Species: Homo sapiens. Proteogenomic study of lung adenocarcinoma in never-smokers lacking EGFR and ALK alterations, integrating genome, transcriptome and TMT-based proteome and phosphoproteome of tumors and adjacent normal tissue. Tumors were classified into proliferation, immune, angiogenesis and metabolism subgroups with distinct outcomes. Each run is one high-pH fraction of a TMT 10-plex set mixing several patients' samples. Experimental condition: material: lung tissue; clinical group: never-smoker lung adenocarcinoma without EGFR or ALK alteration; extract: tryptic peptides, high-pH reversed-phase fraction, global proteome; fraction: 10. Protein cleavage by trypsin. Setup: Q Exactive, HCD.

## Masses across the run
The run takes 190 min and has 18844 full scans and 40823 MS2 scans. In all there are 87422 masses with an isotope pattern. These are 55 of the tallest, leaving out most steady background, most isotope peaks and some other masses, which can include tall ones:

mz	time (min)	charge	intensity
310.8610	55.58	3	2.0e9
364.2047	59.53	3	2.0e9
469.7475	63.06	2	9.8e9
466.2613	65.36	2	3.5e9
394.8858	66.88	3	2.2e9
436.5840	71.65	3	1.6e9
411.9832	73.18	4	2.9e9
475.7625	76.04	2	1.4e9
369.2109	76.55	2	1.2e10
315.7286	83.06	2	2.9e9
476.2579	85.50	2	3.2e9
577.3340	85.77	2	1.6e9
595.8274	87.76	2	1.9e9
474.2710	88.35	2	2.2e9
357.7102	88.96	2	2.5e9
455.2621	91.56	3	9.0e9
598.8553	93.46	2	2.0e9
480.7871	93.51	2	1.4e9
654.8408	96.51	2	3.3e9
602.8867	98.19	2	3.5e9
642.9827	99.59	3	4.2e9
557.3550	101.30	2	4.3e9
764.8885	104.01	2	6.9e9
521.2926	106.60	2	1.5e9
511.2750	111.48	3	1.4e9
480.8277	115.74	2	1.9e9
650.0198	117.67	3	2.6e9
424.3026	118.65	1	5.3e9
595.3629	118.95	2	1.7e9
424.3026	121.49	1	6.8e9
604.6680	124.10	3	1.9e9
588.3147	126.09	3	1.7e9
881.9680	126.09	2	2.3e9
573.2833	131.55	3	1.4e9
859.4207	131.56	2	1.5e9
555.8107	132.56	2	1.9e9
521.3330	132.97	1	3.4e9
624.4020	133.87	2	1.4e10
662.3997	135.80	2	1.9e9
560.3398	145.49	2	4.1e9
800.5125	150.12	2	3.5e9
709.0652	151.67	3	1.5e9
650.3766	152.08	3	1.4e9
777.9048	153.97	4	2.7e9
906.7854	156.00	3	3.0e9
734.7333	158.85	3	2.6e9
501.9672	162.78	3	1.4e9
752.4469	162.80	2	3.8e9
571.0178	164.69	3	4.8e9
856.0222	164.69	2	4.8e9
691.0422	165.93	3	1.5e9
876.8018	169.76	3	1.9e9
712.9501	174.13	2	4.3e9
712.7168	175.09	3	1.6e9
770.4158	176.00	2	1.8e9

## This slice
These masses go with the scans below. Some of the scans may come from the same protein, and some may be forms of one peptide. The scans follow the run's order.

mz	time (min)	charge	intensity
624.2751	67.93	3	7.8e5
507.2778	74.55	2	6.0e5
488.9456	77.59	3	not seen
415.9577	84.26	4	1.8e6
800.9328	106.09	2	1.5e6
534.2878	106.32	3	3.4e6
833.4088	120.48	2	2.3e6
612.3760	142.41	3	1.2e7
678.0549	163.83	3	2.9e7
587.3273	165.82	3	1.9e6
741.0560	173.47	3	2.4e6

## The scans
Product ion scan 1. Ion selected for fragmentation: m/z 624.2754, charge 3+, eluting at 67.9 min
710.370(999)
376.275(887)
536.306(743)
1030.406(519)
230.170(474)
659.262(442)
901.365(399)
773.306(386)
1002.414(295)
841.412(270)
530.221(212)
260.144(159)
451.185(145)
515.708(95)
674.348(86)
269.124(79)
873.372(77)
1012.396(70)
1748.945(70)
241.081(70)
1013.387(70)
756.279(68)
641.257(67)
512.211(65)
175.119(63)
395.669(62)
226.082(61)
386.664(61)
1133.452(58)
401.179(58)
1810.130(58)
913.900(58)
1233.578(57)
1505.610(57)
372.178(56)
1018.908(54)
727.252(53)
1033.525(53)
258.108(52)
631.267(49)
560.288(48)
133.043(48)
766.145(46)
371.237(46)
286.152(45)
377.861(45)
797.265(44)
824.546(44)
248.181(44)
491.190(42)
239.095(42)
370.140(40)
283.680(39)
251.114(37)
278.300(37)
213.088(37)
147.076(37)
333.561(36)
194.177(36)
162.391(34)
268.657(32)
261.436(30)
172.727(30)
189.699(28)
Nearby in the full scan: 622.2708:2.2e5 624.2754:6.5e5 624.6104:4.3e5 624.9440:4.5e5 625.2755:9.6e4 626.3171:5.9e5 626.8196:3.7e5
Fragment annotation: {"imm(C(cam))": 133.043, "whole tag": 230.170, "internal-QE": 258.108, "y(2)-NH3 2+": 260.144, "y(2) 2+": 268.657, "b(2)-NH3": 269.124, "b(2)": 286.152, "y(1)": 376.275, "b(3)": 401.179, "b(7) 2+": 451.185, "b(4)-H2O": 512.211, "b(8) 2+": 515.708, "b(4)": 530.221, "y(2)": 536.306, "a(5)": 631.267, "b(5)-H2O": 641.257, "b(5)": 659.262, "y(4)": 710.370, "b(6)-NH3": 756.279, "b(6)": 773.306, "y(5)": 841.412, "a(7)": 873.372, "b(7)": 901.365, "a(8)": 1002.414, "b(8)-H2O": 1012.396, "b(8)-NH3": 1013.387, "b(8)": 1030.406}
Sequences that fit:
- ERDEENQEMSSC[+57.0215]K[+229.1629] [0.99]

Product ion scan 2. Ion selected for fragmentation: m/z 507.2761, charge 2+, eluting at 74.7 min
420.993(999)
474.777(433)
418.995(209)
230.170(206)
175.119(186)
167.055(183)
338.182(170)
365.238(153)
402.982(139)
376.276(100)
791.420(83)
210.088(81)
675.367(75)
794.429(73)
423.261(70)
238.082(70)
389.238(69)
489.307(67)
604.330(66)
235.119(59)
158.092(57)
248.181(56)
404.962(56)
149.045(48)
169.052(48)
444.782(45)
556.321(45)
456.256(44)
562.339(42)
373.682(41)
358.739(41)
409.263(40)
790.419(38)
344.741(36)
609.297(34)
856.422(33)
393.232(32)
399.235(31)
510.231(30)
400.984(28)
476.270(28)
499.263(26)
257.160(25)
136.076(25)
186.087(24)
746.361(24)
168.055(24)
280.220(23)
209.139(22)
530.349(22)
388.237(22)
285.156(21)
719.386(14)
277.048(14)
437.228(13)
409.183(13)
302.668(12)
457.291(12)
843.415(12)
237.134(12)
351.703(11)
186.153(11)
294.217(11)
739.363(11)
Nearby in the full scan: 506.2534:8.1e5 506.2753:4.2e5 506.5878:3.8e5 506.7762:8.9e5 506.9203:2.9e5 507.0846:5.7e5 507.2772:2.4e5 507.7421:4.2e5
Fragment annotation: no ion series assigned
Sequences that fit: no confident match

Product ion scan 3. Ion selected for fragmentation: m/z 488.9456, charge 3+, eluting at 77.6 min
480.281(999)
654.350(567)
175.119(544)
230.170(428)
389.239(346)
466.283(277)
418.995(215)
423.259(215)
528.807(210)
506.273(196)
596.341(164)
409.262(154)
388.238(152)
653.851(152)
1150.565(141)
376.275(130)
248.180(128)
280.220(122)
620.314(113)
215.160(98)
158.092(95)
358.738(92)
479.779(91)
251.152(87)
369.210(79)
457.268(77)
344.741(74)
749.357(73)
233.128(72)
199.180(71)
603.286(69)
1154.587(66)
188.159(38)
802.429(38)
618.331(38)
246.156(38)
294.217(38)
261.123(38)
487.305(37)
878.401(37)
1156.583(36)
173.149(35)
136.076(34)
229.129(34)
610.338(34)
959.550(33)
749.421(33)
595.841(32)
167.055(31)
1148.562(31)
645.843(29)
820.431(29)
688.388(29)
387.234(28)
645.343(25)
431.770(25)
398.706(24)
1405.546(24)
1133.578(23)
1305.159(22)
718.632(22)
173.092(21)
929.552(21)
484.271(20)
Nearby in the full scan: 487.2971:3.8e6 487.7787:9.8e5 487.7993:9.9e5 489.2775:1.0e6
Fragment annotation: {"y(1)-NH3": 158.092, "y(1)": 175.119, "whole tag": 230.170, "b(2) 2+": 358.738, "b(3) 2+": 423.259, "b(4) 2+": 480.281, "y(4)": 506.273, "y(5)-NH3": 603.286, "y(5)": 620.314, "y(6)": 749.357, "b(4)": 959.550}
Sequences that fit:
- [+229.1629]-EK[+229.1629]ENSMLR [0.55]
- another sequence or form [0.45]

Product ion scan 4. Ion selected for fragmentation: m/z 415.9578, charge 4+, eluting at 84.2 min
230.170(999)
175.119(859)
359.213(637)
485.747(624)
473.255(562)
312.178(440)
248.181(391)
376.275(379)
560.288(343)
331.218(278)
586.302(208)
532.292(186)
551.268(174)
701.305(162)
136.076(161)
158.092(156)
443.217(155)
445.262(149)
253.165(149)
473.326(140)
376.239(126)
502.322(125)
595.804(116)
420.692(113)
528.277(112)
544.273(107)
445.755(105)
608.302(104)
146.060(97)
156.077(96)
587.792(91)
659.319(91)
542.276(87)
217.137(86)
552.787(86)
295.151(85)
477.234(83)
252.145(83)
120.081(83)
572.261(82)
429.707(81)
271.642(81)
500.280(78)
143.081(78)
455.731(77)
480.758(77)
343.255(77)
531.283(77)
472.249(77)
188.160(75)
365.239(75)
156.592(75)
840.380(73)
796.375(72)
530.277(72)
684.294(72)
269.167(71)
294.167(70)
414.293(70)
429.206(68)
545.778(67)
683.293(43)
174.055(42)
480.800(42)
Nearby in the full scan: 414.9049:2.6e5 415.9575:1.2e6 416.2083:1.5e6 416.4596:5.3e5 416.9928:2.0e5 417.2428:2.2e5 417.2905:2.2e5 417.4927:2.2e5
Fragment annotation: {"y(2) 2+": 156.592, "y(1)-NH3": 158.092, "y(1)": 175.119, "whole tag": 230.170, "y(2)-H2O": 294.167, "y(2)-NH3": 295.151, "y(2)": 312.178, "a(1)": 331.218, "b(1)": 359.213, "y(6)-NH3 2+": 420.692, "y(6) 2+": 429.206, "y(3)": 443.217, "a(2)": 445.262, "b(6)-NH3 2+": 472.249, "b(2)": 473.255, "y(7)-NH3 2+": 477.234, "b(6) 2+": 480.758, "y(7) 2+": 485.747, "internal-LREE": 528.277, "internal-MLRE": 530.277, "a(3)": 532.292, "b(3)-H2O": 542.276, "y(8) 2+": 551.268, "b(3)": 560.288, "y(4)": 572.261, "y(5)-H2O": 683.293, "y(5)": 701.305, "y(6)-NH3": 840.380}
Sequences that fit:
- [+229.1629]-ENSMLREEMHR [0.99]

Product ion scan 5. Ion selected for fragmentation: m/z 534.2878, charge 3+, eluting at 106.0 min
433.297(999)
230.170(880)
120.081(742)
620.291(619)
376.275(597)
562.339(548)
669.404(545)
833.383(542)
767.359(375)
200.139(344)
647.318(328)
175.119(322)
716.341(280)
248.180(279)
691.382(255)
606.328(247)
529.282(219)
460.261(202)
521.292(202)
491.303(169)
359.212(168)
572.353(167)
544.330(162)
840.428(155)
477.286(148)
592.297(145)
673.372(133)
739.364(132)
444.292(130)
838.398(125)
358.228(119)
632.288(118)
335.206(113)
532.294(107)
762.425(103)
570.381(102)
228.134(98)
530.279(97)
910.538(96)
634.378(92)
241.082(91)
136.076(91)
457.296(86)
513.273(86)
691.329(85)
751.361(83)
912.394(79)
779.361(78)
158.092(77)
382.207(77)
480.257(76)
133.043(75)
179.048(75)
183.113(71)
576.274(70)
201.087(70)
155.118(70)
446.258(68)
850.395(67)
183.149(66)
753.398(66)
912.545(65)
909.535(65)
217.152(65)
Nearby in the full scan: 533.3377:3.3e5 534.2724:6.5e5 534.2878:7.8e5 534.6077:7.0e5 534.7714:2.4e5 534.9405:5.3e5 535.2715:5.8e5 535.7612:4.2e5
Fragment annotation: {"y(1)-NH3": 158.092, "y(1)": 175.119, "whole tag": 230.170, "y(6) 2+": 335.206, "y(4)": 444.292, "b(3)": 532.294, "y(5)": 572.353, "b(4)": 647.318, "y(6)": 669.404, "b(6)": 833.383}
Sequences that fit:
- [+229.1629]-STNDADVPQGVIR [0.99]

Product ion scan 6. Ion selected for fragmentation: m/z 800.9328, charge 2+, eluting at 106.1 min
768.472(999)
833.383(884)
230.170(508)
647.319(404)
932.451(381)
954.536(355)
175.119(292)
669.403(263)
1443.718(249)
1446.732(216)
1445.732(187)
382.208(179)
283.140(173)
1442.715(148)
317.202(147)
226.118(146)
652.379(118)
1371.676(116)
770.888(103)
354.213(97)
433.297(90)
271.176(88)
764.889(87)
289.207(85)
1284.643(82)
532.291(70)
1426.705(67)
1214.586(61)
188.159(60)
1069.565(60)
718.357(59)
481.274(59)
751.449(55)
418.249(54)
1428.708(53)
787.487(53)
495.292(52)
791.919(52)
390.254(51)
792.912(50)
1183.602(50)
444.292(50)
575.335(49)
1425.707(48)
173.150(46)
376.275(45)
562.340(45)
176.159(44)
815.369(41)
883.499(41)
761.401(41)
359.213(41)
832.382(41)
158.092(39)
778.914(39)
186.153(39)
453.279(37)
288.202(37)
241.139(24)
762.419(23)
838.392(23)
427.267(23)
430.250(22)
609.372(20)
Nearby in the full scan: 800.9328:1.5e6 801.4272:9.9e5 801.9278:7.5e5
The same neutral mass as scan 5, at another charge and at about the same time. The peaks in common include that scan's b(3), b(4), b(6), y(1), y(4) and y(6).
Fragment annotation: {"y(1)-NH3": 158.092, "y(1)": 175.119, "internal-PQ": 226.118, "whole tag": 230.170, "y(2)-NH3": 271.176, "internal-PQG": 283.140, "y(2)": 288.202, "a(1)": 289.207, "b(1)": 317.202, "internal-VPQG": 382.208, "a(2)": 390.254, "b(2)": 418.249, "y(4)-NH3": 427.267, "y(4)": 444.292, "internal-PQGVI": 495.292, "b(3)": 532.291, "b(4)": 647.319, "y(6)-NH3": 652.379, "y(6)": 669.403, "b(5)": 718.357, "y(7)-NH3": 751.449, "y(7)": 768.472, "parent-H2O 2+": 791.919, "b(6)-H2O": 815.369, "b(6)": 833.383, "y(8)": 883.499, "b(7)": 932.451, "y(9)": 954.536, "y(10)": 1069.565, "y(11)": 1183.602, "b(10)": 1214.586, "y(12)": 1284.643}
Sequences that fit:
- [+229.1629]-STNDADVPQGVIR [0.90]

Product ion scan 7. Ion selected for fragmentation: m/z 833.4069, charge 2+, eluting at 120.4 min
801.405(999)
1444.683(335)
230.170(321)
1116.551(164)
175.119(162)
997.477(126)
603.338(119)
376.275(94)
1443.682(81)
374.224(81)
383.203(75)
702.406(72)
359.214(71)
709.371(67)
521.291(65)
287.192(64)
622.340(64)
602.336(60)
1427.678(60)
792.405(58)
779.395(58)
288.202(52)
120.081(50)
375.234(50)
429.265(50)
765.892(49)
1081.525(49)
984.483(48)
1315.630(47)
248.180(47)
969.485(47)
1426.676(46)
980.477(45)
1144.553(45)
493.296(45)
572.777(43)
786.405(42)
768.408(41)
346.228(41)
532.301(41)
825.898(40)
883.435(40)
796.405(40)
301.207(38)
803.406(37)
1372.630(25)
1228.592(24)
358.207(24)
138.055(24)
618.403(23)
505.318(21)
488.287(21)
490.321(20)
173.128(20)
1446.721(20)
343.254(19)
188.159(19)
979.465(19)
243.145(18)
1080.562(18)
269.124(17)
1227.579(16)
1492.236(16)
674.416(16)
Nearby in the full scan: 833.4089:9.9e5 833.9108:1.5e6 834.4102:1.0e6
Fragment annotation: {"imm(F)": 120.081, "y(1)": 175.119, "whole tag": 230.170, "b(1)": 287.192, "y(2)": 288.202, "a(2)": 346.228, "y(3)-NH3": 358.207, "b(2)": 374.224, "y(3)": 375.234, "a(3)": 493.296, "b(3)": 521.291, "b(4)": 622.340, "b(5)": 709.371, "a(6)": 768.408, "b(6)": 796.405, "parent-CH4SO 2+": 801.405, "b(7)": 883.435, "a(8)": 969.485, "b(8)-H2O": 979.465, "y(9)-CH4SO": 980.477, "b(8)": 997.477, "y(10)-CH4SO": 1081.525, "a(9)": 1116.551, "b(9)": 1144.553, "b(10)-CH4SO": 1227.579, "y(11)-CH4SO": 1228.592, "y(12)-CH4SO": 1315.630}
Sequences that fit:
- [+229.1629]-GSFTSSSNFM[+15.9949]SIR [0.99]

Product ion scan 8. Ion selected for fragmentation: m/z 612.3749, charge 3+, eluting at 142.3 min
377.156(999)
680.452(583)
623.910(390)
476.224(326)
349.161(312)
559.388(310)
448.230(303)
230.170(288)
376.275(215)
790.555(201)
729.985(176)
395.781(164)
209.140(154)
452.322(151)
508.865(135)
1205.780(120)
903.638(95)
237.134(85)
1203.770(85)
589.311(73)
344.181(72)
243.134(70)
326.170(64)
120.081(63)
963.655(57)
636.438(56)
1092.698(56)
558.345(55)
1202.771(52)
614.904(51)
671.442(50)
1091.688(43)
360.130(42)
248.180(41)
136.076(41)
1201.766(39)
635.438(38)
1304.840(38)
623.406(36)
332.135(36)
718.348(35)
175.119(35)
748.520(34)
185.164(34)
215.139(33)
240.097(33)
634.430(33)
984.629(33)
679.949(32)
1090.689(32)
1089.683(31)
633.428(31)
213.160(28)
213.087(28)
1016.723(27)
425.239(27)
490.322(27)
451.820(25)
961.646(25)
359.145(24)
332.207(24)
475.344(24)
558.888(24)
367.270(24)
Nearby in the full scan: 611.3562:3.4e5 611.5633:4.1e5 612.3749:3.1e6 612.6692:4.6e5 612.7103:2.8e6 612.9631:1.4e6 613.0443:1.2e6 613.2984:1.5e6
Fragment annotation: {"whole tag": 230.170, "y(2) 2+": 367.270, "y(1)": 376.275, "y(3) 2+": 395.781, "y(4) 2+": 452.322, "b(3)": 558.345, "y(3)": 790.555, "y(4)": 903.638}
Sequences that fit:
- [+229.1629]-ISQENEIGK[+229.1629]K[+229.1629] picked at isotope +2 [0.75]
- another sequence or form [0.25]

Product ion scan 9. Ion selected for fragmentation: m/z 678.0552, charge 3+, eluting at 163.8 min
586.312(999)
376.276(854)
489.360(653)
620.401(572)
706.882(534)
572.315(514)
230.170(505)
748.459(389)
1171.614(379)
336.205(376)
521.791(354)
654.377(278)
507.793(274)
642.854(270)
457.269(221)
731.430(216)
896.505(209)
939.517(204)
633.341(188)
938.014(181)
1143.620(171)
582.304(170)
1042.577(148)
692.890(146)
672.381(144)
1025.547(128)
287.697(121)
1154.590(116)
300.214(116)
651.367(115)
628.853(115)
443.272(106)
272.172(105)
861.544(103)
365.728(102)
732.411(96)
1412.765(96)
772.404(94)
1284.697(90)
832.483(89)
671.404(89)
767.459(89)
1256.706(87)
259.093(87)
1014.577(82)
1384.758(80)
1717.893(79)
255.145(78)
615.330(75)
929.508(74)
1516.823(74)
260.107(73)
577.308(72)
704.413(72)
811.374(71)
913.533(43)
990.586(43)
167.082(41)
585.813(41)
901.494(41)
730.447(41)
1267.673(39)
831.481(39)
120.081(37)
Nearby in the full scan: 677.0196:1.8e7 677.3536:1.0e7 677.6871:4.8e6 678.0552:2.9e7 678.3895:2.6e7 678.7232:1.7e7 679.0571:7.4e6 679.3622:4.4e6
Fragment annotation: {"whole tag": 230.170, "internal-EE": 259.093, "internal-QM": 260.107, "b(4) 2+": 336.205, "y(1)": 376.276, "b(6) 2+": 457.269, "y(2)": 489.360, "b(7) 2+": 521.791, "b(8)-H2O 2+": 577.308, "b(8) 2+": 586.312, "y(3)": 620.401, "b(9) 2+": 642.854, "b(4)-NH3": 654.377, "b(4)": 671.404, "parent-NH3 3+": 672.381, "b(10) 2+": 706.882, "y(4)-H2O": 730.447, "y(4)-NH3": 731.430, "y(4)": 748.459, "b(5)-NH3": 767.459, "b(11) 2+": 772.404, "y(5)": 861.544, "b(6)-NH3": 896.505, "b(6)": 913.533, "y(6)": 990.586, "a(7)": 1014.577, "b(7)-NH3": 1025.547, "b(7)": 1042.577, "a(8)": 1143.620, "b(8)-NH3": 1154.590, "b(8)": 1171.614, "a(9)": 1256.706, "b(9)-NH3": 1267.673, "b(9)": 1284.697, "a(10)": 1384.758, "b(10)": 1412.765}
Sequences that fit:
- [+229.1629]-GLRDLEEEIQMLK[+229.1629] [0.99]

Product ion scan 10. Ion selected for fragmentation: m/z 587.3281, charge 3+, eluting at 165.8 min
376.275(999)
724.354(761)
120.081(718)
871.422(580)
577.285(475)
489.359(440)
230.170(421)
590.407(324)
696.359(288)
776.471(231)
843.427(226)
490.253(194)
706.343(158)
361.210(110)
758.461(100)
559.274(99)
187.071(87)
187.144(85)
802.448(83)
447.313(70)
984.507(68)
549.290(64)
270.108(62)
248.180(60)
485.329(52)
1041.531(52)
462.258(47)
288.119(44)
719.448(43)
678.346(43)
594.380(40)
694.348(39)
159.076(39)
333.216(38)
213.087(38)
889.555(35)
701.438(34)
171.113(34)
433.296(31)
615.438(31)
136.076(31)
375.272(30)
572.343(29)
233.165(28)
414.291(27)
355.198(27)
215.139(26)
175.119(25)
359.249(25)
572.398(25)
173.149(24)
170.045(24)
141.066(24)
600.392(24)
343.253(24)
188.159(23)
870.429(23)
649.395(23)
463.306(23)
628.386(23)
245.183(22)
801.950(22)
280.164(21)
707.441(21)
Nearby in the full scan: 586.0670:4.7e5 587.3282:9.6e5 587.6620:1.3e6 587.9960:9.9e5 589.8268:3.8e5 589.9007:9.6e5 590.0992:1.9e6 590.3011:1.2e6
Fragment annotation: {"imm(F)": 120.081, "internal-GE-CO": 159.076, "internal-LG": 171.113, "internal-GE": 187.071, "internal-TL-CO": 187.144, "internal-TL": 215.139, "whole tag": 230.170, "y(2) 2+": 245.183, "internal-GET-H2O": 270.108, "internal-GET": 288.119, "a(1)": 333.216, "y(1)-NH3": 359.249, "b(1)": 361.210, "y(1)": 376.275, "a(2)": 462.258, "y(2)": 489.359, "b(2)": 490.253, "a(3)": 549.290, "b(3)-H2O": 559.274, "y(3)-H2O": 572.398, "b(3)": 577.285, "y(3)": 590.407, "a(4)": 696.359, "y(4)-H2O": 701.438, "b(4)-H2O": 706.343, "y(4)": 719.448, "b(4)": 724.354, "y(5)-H2O": 758.461, "y(5)": 776.471, "a(5)": 843.427, "b(5)": 871.422, "y(6)": 889.555, "b(6)": 984.507, "b(7)": 1041.531}
Sequences that fit:
- [+229.1629]-MESFFLGETLK[+229.1629] [0.99]

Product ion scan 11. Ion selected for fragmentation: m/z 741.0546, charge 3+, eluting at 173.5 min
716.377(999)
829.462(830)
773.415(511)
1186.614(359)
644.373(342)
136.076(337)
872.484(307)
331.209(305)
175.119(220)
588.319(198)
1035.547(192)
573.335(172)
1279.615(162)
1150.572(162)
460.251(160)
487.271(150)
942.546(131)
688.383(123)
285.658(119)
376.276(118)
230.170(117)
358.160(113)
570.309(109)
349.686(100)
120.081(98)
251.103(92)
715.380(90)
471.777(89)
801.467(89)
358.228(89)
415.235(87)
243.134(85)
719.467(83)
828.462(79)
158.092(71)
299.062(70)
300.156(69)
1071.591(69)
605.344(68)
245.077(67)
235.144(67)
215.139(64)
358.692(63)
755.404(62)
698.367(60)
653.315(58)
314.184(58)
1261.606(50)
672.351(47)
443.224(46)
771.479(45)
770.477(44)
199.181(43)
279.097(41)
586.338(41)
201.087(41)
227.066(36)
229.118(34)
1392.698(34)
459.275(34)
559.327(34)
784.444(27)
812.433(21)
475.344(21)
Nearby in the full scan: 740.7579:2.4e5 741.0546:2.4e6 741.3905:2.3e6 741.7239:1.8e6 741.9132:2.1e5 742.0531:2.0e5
Fragment annotation: {"imm(Y)": 136.076, "y(1)-NH3": 158.092, "y(1)": 175.119, "internal-EA": 201.087, "internal-LE-CO": 215.139, "internal-ED-H2O": 227.066, "internal-VE": 229.118, "whole tag": 230.170, "internal-LE": 243.134, "internal-ED": 245.077, "internal-DY-CO": 251.103, "internal-DY": 279.097, "internal-VEA": 300.156, "y(3)-NH3": 314.184, "y(3)": 331.209, "internal-LED": 358.160, "b(1)": 358.228, "y(4)-NH3": 443.224, "a(2)": 459.275, "y(4)": 460.251, "b(2)": 487.271, "b(3)-H2O": 570.309, "y(5)": 573.335, "b(3)": 588.319, "y(6)": 644.373, "a(4)": 688.383, "b(4)-H2O": 698.367, "b(4)": 716.377, "y(7)-H2O": 755.404, "y(7)": 773.415, "a(5)": 801.467, "b(5)-NH3": 812.433, "b(5)": 829.462, "y(8)": 872.484, "b(6)": 942.546, "y(9)": 1035.547, "b(7)": 1071.591, "y(10)": 1150.572, "b(8)": 1186.614, "y(11)-H2O": 1261.606, "y(11)": 1279.615, "y(12)": 1392.698}
Sequences that fit:
- [+229.1629]-QETQLLEDYVEAIEGVR [0.99]

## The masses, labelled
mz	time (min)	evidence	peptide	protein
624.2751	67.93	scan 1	ERDEENQEMSSC[+57.0215]K[+229.1629]	NBN
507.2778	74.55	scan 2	unassigned	-
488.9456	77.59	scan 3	[+229.1629]-EK[+229.1629]ENSMLR (uncertain)	ERC1, if the peptide is right
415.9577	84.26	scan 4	[+229.1629]-ENSMLREEMHR	ERC1
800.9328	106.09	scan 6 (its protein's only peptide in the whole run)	[+229.1629]-STNDADVPQGVIR	ARHGAP18 (rests on one peptide)
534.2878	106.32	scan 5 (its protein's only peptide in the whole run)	[+229.1629]-STNDADVPQGVIR	ARHGAP18 (rests on one peptide)
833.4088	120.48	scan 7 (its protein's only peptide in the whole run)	[+229.1629]-GSFTSSSNFM[+15.9949]SIR	DMBT1 (rests on one peptide)
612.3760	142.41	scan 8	[+229.1629]-ISQENEIGK[+229.1629]K[+229.1629] picked at isotope +2 (uncertain)	NBN, if the peptide is right
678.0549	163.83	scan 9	[+229.1629]-GLRDLEEEIQMLK[+229.1629]	ERC1
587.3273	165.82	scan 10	[+229.1629]-MESFFLGETLK[+229.1629]	MAN1B1
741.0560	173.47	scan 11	[+229.1629]-QETQLLEDYVEAIEGVR	MAN1B1

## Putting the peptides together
- Scans 4 and 9: 2 peptides of ELKS/Rab6-interacting/CAST family member 1 (ERC1, Q8IUD2). These scans cover residues 356-366 and 397-409 of its 1116 residues. Scan 3 may belong here too.
- Scans 10 and 11: 2 peptides of Endoplasmic reticulum mannosyl-oligosaccharide 1,2-alpha-mannosidase (MAN1B1, Q9UKM7). These scans cover residues 479-495 and 656-666 of its 699 residues.